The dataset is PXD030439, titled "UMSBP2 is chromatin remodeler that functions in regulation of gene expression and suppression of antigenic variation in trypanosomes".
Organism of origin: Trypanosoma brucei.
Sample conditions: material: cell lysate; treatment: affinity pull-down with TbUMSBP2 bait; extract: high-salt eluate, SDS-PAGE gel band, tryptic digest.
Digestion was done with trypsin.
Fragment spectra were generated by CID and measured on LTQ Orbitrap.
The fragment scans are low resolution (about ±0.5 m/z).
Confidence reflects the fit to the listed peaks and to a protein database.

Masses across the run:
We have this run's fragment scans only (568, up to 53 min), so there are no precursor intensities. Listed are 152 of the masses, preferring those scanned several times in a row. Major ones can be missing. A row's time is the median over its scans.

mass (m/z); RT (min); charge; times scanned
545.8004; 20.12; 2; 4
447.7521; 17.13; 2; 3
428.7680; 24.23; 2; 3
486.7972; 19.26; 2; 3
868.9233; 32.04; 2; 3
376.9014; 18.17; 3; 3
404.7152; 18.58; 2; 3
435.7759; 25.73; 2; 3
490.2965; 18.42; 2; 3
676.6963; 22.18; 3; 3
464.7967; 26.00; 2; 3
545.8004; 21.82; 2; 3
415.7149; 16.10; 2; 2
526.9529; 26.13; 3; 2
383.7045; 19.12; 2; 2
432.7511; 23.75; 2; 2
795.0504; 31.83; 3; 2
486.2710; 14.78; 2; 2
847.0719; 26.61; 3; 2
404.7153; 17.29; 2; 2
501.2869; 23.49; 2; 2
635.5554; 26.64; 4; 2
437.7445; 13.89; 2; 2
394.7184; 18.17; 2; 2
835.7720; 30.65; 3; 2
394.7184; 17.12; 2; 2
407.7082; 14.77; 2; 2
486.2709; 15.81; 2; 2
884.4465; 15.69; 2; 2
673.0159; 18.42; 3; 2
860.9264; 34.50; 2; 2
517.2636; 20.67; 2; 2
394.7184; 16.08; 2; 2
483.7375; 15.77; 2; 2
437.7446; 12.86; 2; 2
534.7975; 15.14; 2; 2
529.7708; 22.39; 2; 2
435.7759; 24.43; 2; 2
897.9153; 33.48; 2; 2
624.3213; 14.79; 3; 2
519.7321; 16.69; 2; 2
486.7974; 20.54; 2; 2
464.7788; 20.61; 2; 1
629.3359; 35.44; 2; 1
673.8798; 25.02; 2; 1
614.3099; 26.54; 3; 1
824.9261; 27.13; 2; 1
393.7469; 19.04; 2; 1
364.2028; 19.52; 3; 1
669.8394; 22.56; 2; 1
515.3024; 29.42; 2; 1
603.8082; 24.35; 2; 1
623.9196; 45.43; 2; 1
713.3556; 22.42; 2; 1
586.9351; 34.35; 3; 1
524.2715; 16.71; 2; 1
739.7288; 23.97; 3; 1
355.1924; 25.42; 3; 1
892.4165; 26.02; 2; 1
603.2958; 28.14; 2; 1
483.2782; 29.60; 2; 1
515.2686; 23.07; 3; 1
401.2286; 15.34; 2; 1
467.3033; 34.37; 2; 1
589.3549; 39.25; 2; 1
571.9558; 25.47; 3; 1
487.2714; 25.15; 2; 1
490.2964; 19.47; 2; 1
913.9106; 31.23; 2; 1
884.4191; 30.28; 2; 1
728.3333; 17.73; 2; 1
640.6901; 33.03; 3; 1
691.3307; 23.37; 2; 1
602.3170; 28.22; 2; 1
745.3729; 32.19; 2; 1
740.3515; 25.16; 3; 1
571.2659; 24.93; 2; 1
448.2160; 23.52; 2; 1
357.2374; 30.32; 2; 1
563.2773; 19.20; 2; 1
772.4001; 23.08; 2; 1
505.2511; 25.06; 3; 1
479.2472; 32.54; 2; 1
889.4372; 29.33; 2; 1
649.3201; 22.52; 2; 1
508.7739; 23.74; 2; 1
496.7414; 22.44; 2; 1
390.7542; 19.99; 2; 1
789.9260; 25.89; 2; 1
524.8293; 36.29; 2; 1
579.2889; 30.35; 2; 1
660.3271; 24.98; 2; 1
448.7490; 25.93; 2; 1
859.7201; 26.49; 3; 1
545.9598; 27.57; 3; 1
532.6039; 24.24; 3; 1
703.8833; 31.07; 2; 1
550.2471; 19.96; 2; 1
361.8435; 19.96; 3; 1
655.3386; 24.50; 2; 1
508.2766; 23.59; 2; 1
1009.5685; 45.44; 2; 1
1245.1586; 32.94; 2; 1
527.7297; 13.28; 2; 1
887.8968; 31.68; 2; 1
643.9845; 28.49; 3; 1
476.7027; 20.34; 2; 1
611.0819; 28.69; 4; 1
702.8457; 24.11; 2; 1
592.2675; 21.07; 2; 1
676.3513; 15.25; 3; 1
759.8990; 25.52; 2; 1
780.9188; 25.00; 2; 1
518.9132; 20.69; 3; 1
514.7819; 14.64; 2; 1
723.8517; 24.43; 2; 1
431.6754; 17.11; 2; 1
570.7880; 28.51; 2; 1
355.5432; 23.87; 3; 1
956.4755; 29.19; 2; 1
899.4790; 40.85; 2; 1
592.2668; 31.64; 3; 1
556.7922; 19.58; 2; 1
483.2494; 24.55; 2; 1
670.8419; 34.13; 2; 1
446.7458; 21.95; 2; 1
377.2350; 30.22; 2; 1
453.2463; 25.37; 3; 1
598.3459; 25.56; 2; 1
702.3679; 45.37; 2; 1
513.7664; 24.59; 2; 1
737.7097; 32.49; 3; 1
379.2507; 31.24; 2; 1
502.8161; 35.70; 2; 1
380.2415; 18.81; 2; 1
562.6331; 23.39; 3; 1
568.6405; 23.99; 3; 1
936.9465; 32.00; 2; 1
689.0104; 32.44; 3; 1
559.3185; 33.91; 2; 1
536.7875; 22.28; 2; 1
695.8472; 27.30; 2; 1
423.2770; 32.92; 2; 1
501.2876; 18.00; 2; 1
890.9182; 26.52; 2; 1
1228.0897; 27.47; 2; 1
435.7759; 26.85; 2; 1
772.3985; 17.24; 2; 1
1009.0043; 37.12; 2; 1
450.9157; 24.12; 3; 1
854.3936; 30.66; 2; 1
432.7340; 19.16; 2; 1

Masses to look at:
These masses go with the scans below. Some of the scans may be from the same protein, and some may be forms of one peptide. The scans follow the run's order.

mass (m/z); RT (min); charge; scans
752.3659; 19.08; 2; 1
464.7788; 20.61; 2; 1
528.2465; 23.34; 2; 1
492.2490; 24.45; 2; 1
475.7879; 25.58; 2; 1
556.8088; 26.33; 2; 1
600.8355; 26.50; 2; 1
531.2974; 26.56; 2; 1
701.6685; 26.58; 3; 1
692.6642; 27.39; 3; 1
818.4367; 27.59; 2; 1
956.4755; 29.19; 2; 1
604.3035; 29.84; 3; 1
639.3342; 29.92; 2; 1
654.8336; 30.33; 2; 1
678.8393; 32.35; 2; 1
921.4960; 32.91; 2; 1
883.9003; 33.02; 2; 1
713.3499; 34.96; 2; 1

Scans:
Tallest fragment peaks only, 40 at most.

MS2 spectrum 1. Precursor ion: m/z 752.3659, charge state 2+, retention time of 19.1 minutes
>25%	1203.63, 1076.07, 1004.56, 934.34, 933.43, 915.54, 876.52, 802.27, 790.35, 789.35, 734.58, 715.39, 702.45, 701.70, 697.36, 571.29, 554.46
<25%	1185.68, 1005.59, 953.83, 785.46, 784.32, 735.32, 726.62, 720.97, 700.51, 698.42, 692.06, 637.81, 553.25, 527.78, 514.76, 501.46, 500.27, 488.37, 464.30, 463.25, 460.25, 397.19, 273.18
Fragment annotation: 463.25 = y4, 702.45 = y7 +PAA, 789.35 = y8 +S, 876.52 = y9 +S, 933.43 = y10 +G, 1004.56 = y11 +A, 1203.63 = y13 +QA, 500.27 = b4, 571.29 = b5 +A, 715.39 = b7 +GS, 802.27 = b8 +S, 1185.68 = y13-H2O, 553.25 = b5-H2O, 697.36 = b7-H2O, 784.32 = b8-H2O, 785.46 = b8-NH3, 273.18 = a2, 790.35 = y8 iso1, 934.34 = y10 iso1, 1005.59 = y11 iso1
Hits: {"NWQAAGSSPAATQSK": "secure, 99%"}
From: Dihydrolipoamide acetyltransferase component of pyruvate dehydrogenase complex (Tb10.6k15.3080, Q38AK7)

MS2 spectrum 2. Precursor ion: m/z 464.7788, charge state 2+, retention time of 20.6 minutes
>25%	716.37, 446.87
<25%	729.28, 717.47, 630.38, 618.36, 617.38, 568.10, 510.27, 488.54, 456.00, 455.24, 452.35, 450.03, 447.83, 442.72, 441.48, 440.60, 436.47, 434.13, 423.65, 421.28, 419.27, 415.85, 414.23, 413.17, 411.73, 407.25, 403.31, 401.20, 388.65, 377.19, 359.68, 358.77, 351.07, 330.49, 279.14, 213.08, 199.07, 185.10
Fragment annotation: 617.38 = y5, 716.37 = y6 +V, 358.77 = y6²⁺, 213.08 = b2 +VL, 441.48 = b4 +VE, 185.10 = a2, 456.00 = precursor-H2O²⁺, 618.36 = y5 iso1, 717.47 = y6 iso1
Hits: {"VLVENNIK": "probable, 90%"}
From: Nucleosome assembly protein (TB927.1.2210, Q4GZ00)

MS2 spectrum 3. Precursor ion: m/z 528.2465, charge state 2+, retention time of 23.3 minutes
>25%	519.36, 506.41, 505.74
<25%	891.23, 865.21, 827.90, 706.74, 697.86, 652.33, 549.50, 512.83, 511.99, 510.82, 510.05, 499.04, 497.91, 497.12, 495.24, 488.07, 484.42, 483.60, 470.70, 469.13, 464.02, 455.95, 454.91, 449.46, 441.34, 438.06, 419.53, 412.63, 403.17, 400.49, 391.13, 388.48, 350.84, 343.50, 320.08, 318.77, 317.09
Fragment annotation: no ion series assigned
Hits: none found

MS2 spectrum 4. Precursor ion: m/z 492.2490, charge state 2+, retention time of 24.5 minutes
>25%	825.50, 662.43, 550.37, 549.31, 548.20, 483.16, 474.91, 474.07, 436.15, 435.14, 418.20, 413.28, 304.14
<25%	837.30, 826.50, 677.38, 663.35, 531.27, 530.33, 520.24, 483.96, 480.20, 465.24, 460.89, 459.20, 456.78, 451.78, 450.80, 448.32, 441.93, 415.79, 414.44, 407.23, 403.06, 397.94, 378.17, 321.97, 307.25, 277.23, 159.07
Fragment annotation: 307.25 = y2 +C[+57.0215]K, 436.15 = y3 +E, 549.31 = y4 +L, 662.43 = y5 +L, 825.50 = y6 +Y, 413.28 = y6²⁺, 456.78 = y7²⁺ +S, 159.07 = b2 +AS, 321.97 = b3 +Y, 435.14 = b4 +L, 548.20 = b5 +L, 677.38 = b6 +E, 837.30 = b7 +C[+57.0215], 304.14 = b3-H2O, 530.33 = b5-H2O, 407.23 = a4, 520.24 = a5, 483.16 = precursor-H2O²⁺, 550.37 = y4 iso1, 663.35 = y5 iso1, 826.50 = y6 iso1
Hits: {"ASYLLEC[+57.0215]K": "secure, 99%"}
From: Hsc70-interacting protein (Hip), putative (Tb03.5L5.520, Q580U1)

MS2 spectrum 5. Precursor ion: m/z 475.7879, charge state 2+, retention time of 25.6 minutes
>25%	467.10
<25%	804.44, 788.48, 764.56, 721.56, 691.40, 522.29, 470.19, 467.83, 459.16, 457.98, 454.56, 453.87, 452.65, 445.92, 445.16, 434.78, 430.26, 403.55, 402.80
Fragment annotation: no ion series assigned
Hits: no reliable match

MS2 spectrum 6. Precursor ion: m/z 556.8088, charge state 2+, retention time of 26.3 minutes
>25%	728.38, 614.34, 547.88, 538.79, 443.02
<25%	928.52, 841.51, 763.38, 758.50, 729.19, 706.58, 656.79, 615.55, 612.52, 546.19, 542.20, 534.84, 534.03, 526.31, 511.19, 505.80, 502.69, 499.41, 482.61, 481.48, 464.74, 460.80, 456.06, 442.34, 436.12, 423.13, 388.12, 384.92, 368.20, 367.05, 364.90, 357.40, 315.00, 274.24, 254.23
Fragment annotation: 274.24 = y2 +VR, 388.12 = y3 +N, 614.34 = y5 +PE, 728.38 = y6 +N, 364.90 = y6²⁺, 841.51 = y7 +L, 928.52 = y8 +S, 464.74 = y8²⁺, 499.41 = b5, 254.23 = b3-H2O, 357.40 = a4, 547.88 = precursor-H2O²⁺, 729.19 = y6 iso1
Hits: {"ALSLNPENVR": "secure, 99%"}
From: Hsc70-interacting protein (Hip), putative (Tb03.5L5.520, Q580U1)

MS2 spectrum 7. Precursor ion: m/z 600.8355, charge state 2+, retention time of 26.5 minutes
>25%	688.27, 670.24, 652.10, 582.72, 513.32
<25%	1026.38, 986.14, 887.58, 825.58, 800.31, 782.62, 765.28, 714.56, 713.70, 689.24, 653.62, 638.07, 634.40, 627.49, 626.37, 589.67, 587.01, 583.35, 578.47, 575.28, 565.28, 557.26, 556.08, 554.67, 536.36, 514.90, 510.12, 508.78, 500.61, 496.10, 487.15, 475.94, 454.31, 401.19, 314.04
Fragment annotation: 513.32 = y4, 626.37 = y5 +I, 800.31 = y7 +SS, 887.58 = y8 +S, 401.19 = b4, 575.28 = b6 +SS, 688.27 = b7 +I, 1026.38 = b10 +PLQ, 557.26 = b6-H2O, 670.24 = b7-H2O, 627.49 = y5 iso1, 689.24 = b7 iso1
Hits: {"DVVSSSIPLQR": "secure, 99%"}
From: Replication protein A subunit (Tb11.01.0870, Q384B5)

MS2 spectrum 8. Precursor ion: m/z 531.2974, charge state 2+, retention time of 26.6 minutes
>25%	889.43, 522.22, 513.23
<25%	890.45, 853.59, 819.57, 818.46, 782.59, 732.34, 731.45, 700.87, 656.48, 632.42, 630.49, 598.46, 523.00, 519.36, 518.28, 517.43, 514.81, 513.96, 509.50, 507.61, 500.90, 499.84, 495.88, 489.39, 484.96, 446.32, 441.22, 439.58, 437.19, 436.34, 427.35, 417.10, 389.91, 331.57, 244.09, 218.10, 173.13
Fragment annotation: 218.10 = y2 +AK, 446.32 = y4 +DI, 517.43 = y5 +A, 630.49 = y6 +L, 818.46 = y8 +ST, 889.43 = y9 +A, 173.13 = b2 +TA, 244.09 = b3 +A, 436.34 = y9-H2O²⁺, 598.46 = b7-H2O, 731.45 = y7 or b8, 522.22 = precursor-H2O²⁺, 819.57 = y8 iso1, 890.45 = y9 iso1
Hits: {"TAASTLADIAK": "secure, 99%"}
From: Sperm-associated antigen 6 (TB927.1.2670, Q4GYV5)

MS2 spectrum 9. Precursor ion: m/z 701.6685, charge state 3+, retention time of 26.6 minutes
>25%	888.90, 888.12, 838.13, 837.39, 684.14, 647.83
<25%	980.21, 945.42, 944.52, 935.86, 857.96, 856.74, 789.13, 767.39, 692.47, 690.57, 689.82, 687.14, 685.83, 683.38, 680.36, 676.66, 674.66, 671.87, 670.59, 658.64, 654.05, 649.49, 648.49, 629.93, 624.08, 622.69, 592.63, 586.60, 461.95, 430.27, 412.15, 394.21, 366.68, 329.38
Fragment annotation: 789.13 = y13²⁺, 837.39 = y14²⁺ +P, 888.12 = y15²⁺ +T, 944.52 = y16²⁺ +L, 629.93 = y16³⁺, 980.21 = y17²⁺ +A, 329.38 = b4, 430.27 = b5 +T, 412.15 = b5-H2O, 592.63 = y15³⁺ or y10-H2O²⁺
Hits: {"GSALTPINM[+15.9949]ESGNFDSKYR": "probable, 90%"}
From: a variant or close relative of Phosphotransferase (Tb10.70.5800, Q38C41)

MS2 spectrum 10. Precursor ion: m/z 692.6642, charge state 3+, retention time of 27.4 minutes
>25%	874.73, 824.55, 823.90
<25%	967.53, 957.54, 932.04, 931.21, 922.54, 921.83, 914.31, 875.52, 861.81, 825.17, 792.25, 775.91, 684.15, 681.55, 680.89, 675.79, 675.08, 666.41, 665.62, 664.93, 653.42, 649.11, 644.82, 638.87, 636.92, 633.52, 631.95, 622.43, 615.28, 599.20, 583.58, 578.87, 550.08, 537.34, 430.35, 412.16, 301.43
Fragment annotation: 675.08 = y11²⁺, 823.90 = y14²⁺ +PIS, 874.73 = y15²⁺ +T, 931.21 = y16²⁺ +L, 644.82 = y17³⁺ +A, 430.35 = b5, 638.87 = y17-H2O³⁺, 412.16 = b5-H2O
Hits: {"GSALTPISM[+15.9949]ESGNFDSKYR": "probable, 90%"}
From: Phosphotransferase (Tb10.70.5800, Q38C41)

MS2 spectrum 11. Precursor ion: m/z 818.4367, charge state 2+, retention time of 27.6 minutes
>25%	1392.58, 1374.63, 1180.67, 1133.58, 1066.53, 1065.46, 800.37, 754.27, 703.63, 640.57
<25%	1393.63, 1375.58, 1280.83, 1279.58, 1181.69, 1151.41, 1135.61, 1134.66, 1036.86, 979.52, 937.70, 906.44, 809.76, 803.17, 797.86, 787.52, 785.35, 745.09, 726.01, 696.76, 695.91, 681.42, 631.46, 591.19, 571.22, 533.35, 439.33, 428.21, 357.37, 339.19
Fragment annotation: 703.63 = y6, 1065.46 = y10, 533.35 = y10²⁺, 1180.67 = y11 +D, 591.19 = y11²⁺, 754.27 = y15²⁺, 571.22 = b6, 1151.41 = b12, 1392.58 = b14 +KI, 1133.58 = b12-H2O, 1374.63 = b14-H2O, 428.21 = a5, 339.19 = b4-H2O or y3-H2O, 357.37 = y3 or b4, 631.46 = y12-H2O²⁺ or b13-H2O²⁺, 640.57 = y12²⁺ or b13²⁺, 745.09 = y15-H2O²⁺ or b8, 1279.58 = b13 or y12, 809.76 = precursor-H2O²⁺, 1134.66 = b12-H2O iso1, 1181.69 = y11 iso1, 1375.58 = b14-H2O iso1, 1393.63 = b14 iso1
Hits: {"EGAVVDSSTSAFKIPK": "secure, 99%"}
From: Phosphotransferase (Tb10.70.5800, Q38C41)

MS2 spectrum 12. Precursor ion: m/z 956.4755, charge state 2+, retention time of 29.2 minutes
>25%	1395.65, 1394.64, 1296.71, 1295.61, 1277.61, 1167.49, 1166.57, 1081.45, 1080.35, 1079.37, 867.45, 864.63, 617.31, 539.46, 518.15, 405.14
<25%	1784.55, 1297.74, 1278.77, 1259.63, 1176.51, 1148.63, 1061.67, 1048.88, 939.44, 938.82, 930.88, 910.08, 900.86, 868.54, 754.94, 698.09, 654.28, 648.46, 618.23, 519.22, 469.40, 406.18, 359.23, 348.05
Fragment annotation: 539.46 = y4, 654.28 = y5 +D, 867.45 = y7 +NV, 1079.37 = y9 +PD, 1166.57 = y10 +S, 1295.61 = y11 +E, 648.46 = y11²⁺, 1394.64 = y12 +V, 698.09 = y12²⁺, 864.63 = y15²⁺ +YGI, 348.05 = b3 +[+42.0106]-AAY, 405.14 = b4 +G, 518.15 = b5 +I, 617.31 = b6 +V, 359.23 = y3-NH3, 1277.61 = y11-H2O, 406.18 = b4 iso1, 519.22 = b5 iso1, 618.23 = b6 iso1, 868.54 = y7 iso1, 1080.35 = y9 iso1, 1167.49 = y10 iso1, 1278.77 = y11-H2O iso1, 1296.71 = y11 iso1, 1395.65 = y12 iso1
Hits: {"[+42.0106]-AAYGIVESPDNVDYKTK": "secure, 99%"}
From: Elongation initiation factor 2 alpha subunit, putative (Tb03.27C5.290, Q57ZM2)

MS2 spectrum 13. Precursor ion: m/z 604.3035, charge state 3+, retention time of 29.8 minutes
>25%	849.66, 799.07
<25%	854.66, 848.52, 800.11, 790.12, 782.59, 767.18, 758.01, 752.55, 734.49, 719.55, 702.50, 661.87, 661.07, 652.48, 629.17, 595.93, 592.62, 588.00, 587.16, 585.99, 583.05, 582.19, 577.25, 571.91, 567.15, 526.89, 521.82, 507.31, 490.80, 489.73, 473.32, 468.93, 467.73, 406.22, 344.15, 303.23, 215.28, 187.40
Fragment annotation: 303.23 = y2 +KR, 587.16 = y10²⁺, 661.07 = y11²⁺ +M[+15.9949], 734.49 = y12²⁺ +F, 799.07 = y13²⁺ +E, 849.66 = y14²⁺ +T, 215.28 = b2 +IT, 344.15 = b3 +E, 790.12 = y13-H2O²⁺
Hits: {"ITEFM[+15.9949]PLDTVTEDKR": "secure, 99%"}
From: Replication protein A subunit (Tb11.01.0870, Q384B5)

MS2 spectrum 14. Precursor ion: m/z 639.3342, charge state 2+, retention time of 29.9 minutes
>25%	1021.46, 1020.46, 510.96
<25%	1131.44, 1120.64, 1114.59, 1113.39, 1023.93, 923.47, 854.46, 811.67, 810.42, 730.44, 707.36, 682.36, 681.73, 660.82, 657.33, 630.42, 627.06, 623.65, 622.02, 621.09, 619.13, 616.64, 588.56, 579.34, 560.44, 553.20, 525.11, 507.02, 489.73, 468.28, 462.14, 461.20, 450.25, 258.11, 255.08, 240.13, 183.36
Fragment annotation: 553.20 = y4, 682.36 = y5 +E, 810.42 = y6 +Q, 923.47 = y7 +I, 1020.46 = y8 +P, 510.96 = y8²⁺, 560.44 = y9²⁺ +V, 258.11 = b3 +ASV, 468.28 = b5 +PI, 1131.44 = b10, 240.13 = b3-H2O, 450.25 = b5-H2O, 579.34 = b6-NH3, 707.36 = b7-H2O, 854.46 = b8-H2O, 1114.59 = b10-NH3, 630.42 = precursor-H2O²⁺, 1021.46 = y8 iso1
Hits: {"ASVPIQEFC[+57.0215]VK": "secure, 99%"}
From: aspartyl aminopeptidase (Tb03.3K10.500, Q57V45)

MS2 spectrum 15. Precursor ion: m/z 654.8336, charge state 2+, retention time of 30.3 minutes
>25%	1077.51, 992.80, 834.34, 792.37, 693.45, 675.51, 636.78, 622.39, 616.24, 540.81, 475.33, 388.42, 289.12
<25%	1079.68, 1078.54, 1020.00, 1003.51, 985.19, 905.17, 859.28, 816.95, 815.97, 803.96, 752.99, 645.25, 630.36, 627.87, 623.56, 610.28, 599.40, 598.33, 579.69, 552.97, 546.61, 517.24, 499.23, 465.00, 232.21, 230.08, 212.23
Fragment annotation: 232.21 = y2 +GR, 388.42 = y4 +VG, 475.33 = y5 +S, 622.39 = y6 +F, 693.45 = y7 +A, 792.37 = y8 +V, 992.80 = y10 +SL, 1079.68 = y11 +S, 230.08 = b2 +ND, 517.24 = b5 +SSL, 616.24 = b6 +V, 834.34 = b8 +AF, 1077.51 = b11 +SVG, 212.23 = b2-H2O, 499.23 = b5-H2O, 598.33 = b6-H2O, 599.40 = b6-NH3, 1003.51 = b10-NH3, 289.12 = y3 or a3, 623.56 = y6 iso1, 1078.54 = b11 iso1
Hits: {"NDSSLVAFSVGGR": "secure, 99%"}
From: aspartyl aminopeptidase (Tb03.3K10.500, Q57V45)

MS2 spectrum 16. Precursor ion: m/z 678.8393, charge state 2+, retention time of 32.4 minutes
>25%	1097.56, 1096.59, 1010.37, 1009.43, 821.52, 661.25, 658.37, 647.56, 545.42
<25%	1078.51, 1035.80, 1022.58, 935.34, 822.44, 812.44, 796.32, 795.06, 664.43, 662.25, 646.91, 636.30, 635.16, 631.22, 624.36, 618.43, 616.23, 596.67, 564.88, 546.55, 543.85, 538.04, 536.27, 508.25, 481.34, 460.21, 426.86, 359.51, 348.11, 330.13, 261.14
Fragment annotation: 359.51 = y3 +IAR, 545.42 = y5 +GE, 658.37 = y6 +L, 821.52 = y7 +Y, 1009.43 = y9 +GM, 1096.59 = y10 +S, 261.14 = b2 +M[+15.9949]I, 348.11 = b3 +S, 536.27 = b5 +GM, 812.44 = b7 +YL, 1078.51 = y10-H2O, 330.13 = b3-H2O, 508.25 = a5, 546.55 = y5 iso1, 822.44 = y7 iso1, 1010.37 = y9 iso1, 1097.56 = y10 iso1
Hits: {"M[+15.9949]ISGMYLGEIAR": "secure, 99%"}
From: Phosphotransferase (Tb10.70.5800, Q38C41)

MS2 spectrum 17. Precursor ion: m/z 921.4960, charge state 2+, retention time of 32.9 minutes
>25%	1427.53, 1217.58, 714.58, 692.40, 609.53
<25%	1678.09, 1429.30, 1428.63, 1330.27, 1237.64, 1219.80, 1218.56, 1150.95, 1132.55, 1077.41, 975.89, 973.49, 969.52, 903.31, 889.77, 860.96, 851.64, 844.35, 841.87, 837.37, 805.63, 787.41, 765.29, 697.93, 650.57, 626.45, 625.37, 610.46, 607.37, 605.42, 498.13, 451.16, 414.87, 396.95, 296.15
Fragment annotation: 605.42 = y5, 692.40 = y6 +S, 973.49 = y9 +PAL, 1217.58 = y11 +PM[+15.9949], 609.53 = y11²⁺, 1427.53 = y13 +PI, 714.58 = y13²⁺, 765.29 = y14²⁺ +T, 625.37 = b6, 1237.64 = b12, 787.41 = y7-H2O, 296.15 = b3-H2O, 607.37 = b6-H2O, 1132.55 = b11-H2O, 626.45 = b6 iso1, 1218.56 = y11 iso1, 1428.63 = y13 iso1
Hits: {"LTVTPIPM[+15.9949]PALSPTMEK": "secure, 98%"}
From: Dihydrolipoamide acetyltransferase component of pyruvate dehydrogenase complex (Tb10.6k15.3080, Q38AK7)

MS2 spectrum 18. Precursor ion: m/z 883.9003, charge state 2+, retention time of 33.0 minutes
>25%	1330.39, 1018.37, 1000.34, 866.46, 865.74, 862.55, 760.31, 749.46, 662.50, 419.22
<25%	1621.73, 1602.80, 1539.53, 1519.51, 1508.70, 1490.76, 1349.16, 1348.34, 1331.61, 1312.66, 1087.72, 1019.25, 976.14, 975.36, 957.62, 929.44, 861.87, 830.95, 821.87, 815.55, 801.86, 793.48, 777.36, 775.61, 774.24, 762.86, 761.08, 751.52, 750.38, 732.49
Fragment annotation: no ion series assigned
Hits: no reliable match

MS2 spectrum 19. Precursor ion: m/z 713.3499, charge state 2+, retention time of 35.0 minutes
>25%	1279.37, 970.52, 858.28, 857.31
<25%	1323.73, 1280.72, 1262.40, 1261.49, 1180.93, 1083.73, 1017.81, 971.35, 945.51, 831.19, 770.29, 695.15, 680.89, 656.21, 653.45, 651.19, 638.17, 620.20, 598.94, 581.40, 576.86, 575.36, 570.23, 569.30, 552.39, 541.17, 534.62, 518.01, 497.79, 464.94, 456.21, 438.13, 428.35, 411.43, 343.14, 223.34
Fragment annotation: 770.29 = y6, 857.31 = y7 +S, 970.52 = y8 +I, 343.14 = b3 +LDN, 456.21 = b4 +L, 569.30 = b5 +I, 656.21 = b6 +S, 1279.37 = b11, 438.13 = b4-H2O, 552.39 = b5-NH3, 945.51 = b8-H2O, 1261.49 = b11-H2O, 1262.40 = b11-NH3, 428.35 = a4, 570.23 = b5 iso1, 858.28 = y7 iso1, 971.35 = y8 iso1
Hits: {"LDNLISC[+57.0215]FC[+57.0215]GVK": "secure, 99%"}
From: aspartyl aminopeptidase (Tb03.3K10.500, Q57V45)

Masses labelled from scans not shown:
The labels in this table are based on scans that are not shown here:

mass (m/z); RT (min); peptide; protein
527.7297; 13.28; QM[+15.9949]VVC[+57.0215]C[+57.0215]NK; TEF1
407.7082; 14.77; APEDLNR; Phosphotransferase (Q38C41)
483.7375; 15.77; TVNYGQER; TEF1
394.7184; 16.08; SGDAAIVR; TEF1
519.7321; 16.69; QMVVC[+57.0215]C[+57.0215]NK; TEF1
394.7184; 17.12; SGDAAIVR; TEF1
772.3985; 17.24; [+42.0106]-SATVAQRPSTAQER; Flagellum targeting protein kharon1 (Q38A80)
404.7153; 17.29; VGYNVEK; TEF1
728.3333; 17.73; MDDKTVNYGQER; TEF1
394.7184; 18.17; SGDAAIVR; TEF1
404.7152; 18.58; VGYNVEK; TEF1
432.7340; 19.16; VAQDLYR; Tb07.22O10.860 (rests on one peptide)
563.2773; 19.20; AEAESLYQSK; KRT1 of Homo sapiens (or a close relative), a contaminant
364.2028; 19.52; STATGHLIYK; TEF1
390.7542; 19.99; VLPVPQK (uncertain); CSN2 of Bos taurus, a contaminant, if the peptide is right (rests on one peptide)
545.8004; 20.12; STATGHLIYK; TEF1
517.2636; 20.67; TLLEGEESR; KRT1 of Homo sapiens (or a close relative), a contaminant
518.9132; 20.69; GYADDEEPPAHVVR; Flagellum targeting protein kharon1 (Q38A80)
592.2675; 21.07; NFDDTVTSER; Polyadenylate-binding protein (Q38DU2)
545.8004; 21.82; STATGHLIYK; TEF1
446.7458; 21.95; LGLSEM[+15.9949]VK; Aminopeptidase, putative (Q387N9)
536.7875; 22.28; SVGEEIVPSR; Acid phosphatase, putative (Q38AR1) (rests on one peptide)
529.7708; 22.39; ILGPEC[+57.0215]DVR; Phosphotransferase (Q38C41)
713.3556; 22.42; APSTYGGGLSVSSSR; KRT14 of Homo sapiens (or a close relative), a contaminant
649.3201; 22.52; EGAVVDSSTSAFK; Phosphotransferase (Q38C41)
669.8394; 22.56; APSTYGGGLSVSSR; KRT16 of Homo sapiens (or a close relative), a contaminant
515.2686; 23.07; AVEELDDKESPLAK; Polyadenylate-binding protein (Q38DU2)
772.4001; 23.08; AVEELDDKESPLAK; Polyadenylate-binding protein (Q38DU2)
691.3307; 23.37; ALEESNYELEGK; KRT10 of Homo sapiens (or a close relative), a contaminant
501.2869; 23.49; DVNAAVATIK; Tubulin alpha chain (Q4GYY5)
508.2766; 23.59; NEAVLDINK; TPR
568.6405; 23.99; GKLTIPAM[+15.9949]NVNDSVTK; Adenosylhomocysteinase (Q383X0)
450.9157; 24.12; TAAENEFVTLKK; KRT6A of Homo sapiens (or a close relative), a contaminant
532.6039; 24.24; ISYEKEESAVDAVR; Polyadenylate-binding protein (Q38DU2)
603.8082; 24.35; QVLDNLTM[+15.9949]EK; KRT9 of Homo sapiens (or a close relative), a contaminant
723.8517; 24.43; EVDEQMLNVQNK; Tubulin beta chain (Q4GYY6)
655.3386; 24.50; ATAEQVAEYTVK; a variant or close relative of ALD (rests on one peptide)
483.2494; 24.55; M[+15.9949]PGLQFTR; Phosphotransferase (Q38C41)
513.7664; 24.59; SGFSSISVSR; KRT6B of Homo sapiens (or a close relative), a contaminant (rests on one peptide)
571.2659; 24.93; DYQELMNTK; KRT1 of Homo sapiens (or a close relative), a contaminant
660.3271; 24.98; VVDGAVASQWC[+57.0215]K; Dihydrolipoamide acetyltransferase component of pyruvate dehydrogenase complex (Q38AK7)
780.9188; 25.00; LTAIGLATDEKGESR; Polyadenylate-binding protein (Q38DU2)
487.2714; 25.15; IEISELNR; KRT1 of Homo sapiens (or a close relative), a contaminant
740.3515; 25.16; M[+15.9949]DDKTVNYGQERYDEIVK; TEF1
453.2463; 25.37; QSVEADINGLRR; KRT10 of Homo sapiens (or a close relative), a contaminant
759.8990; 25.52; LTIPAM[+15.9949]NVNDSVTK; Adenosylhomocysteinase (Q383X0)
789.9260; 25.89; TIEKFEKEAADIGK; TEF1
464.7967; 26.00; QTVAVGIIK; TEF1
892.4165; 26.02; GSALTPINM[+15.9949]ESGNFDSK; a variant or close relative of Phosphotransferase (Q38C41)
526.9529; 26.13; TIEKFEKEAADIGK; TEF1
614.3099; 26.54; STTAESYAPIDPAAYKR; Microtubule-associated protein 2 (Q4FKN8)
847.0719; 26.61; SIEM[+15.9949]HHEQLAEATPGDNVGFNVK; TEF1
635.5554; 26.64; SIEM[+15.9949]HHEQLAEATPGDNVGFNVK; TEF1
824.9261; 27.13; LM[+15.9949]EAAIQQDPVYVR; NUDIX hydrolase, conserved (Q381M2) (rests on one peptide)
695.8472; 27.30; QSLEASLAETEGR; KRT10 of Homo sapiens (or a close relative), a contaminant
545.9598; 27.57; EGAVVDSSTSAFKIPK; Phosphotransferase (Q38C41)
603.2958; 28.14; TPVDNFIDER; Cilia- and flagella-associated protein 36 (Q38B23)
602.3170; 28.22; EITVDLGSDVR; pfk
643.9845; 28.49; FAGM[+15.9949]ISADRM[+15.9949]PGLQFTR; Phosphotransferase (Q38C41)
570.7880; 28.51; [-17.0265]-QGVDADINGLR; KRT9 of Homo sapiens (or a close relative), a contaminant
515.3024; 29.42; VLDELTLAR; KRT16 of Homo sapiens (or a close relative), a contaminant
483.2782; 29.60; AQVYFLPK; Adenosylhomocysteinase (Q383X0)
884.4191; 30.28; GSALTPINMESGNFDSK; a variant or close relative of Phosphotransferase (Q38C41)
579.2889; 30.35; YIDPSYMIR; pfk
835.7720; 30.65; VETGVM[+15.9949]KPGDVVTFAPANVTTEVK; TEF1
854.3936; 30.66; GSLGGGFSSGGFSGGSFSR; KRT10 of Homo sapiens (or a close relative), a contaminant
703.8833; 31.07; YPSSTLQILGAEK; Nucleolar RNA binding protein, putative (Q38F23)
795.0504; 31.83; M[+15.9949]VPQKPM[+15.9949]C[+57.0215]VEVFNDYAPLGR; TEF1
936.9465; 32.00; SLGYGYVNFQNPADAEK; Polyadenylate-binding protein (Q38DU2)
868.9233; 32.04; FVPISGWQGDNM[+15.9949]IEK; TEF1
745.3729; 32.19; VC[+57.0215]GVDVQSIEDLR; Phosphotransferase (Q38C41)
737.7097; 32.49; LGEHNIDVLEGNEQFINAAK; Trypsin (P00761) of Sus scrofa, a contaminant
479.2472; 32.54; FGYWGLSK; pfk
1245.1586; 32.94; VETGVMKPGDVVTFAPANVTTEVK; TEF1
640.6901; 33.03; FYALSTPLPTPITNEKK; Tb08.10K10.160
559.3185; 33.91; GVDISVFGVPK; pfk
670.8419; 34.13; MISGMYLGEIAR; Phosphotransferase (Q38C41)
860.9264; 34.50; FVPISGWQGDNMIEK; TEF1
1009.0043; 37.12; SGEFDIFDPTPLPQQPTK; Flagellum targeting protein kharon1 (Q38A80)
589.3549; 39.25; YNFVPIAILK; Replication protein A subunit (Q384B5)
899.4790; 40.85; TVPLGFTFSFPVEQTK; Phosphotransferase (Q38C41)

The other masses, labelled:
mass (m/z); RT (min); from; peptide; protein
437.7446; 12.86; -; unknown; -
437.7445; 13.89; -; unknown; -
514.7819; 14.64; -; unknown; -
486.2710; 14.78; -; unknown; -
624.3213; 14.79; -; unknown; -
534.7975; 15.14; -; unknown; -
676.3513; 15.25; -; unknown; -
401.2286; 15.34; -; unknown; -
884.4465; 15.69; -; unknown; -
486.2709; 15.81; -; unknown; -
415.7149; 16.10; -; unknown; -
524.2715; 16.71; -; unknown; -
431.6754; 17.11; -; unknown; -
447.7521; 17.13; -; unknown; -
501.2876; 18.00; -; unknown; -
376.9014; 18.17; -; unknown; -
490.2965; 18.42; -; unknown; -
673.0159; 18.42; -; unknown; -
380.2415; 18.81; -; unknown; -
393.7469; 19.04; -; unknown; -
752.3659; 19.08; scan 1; NWQAAGSSPAATQSK; Dihydrolipoamide acetyltransferase component of pyruvate dehydrogenase complex (Q38AK7)
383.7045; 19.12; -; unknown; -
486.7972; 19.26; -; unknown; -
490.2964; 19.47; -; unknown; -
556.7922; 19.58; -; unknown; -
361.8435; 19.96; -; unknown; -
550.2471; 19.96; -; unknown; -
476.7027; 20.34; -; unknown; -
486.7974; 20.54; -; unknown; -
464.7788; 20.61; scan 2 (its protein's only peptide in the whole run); VLVENNIK; Nucleosome assembly protein (Q4GZ00) (rests on one peptide)
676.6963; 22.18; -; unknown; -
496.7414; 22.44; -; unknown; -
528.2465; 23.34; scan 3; unknown; -
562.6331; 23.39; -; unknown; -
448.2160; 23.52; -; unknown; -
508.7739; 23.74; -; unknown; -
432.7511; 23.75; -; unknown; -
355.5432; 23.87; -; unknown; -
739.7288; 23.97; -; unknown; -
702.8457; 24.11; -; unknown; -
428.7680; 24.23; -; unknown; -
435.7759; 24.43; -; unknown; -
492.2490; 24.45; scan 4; ASYLLEC[+57.0215]K; Tb03.5L5.520
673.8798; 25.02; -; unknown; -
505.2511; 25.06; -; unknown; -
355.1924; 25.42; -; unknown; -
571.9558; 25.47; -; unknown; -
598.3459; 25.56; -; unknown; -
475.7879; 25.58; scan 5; unknown; -
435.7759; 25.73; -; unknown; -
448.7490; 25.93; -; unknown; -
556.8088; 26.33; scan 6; ALSLNPENVR; Tb03.5L5.520
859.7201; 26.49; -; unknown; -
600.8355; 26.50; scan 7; DVVSSSIPLQR; Replication protein A subunit (Q384B5)
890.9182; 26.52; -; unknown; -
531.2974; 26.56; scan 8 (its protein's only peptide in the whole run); TAASTLADIAK; Sperm-associated antigen 6 (Q4GYV5) (rests on one peptide)
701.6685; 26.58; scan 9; GSALTPINM[+15.9949]ESGNFDSKYR; a variant or close relative of Phosphotransferase (Q38C41)
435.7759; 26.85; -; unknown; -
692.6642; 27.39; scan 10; GSALTPISM[+15.9949]ESGNFDSKYR; Phosphotransferase (Q38C41)
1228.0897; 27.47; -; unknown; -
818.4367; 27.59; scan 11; EGAVVDSSTSAFKIPK; Phosphotransferase (Q38C41)
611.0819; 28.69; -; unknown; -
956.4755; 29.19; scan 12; [+42.0106]-AAYGIVESPDNVDYKTK; Tb03.27C5.290
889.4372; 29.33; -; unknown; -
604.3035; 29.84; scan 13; ITEFM[+15.9949]PLDTVTEDKR; Replication protein A subunit (Q384B5)
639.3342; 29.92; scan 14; ASVPIQEFC[+57.0215]VK; Tb03.3K10.500
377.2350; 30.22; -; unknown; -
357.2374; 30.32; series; probably a PEG-type polymer or detergent, in a series 44.026 Da apart in neutral mass; -
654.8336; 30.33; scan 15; NDSSLVAFSVGGR; Tb03.3K10.500
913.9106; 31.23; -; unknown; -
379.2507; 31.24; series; probably a PEG-type polymer or detergent, in a series 44.026 Da apart in neutral mass; -
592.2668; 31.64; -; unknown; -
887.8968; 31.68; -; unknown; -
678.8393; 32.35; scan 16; M[+15.9949]ISGMYLGEIAR; Phosphotransferase (Q38C41)
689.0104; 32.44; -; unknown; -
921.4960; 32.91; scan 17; LTVTPIPM[+15.9949]PALSPTMEK; Dihydrolipoamide acetyltransferase component of pyruvate dehydrogenase complex (Q38AK7)
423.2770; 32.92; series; probably a PEG-type polymer or detergent, in a series 44.026 Da apart in neutral mass; -
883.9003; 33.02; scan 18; unknown; -
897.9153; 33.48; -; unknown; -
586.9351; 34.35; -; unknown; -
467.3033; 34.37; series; probably a PEG-type polymer or detergent, in a series 44.026 Da apart in neutral mass; -
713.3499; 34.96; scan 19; LDNLISC[+57.0215]FC[+57.0215]GVK; Tb03.3K10.500
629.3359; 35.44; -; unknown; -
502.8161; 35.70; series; probably a PEG-type polymer or detergent, in a series 44.026 Da apart in neutral mass; -
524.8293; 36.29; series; probably a PEG-type polymer or detergent, in a series 44.026 Da apart in neutral mass; -
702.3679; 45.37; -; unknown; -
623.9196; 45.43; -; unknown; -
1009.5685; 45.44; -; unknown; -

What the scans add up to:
- Scans 1 and 17: 2 peptides of Dihydrolipoamide acetyltransferase component of pyruvate dehydrogenase complex (Tb10.6k15.3080, Q38AK7). These scans cover residues 19-35 and 110-124 of its 451 residues.
- Scans 4 and 6: 2 peptides of Hsc70-interacting protein (Hip), putative (Tb03.5L5.520, Q580U1). These scans cover residues 140-147 and 159-168 of its 384 residues.
- Scans 7 and 13: 2 peptides of Replication protein A subunit (Tb11.01.0870, Q384B5). These scans cover residues 117-127 and 427-441 of its 463 residues.
- Scans 9, 10, 11 and 16: 4 peptides of Phosphotransferase (Tb10.70.5800, Q38C41) or of its close relatives.
- Scans 14, 15 and 19: 3 peptides of aspartyl aminopeptidase (Tb03.3K10.500, Q57V45). These scans cover residues 65-77, 248-259 and 377-387 of its 451 residues.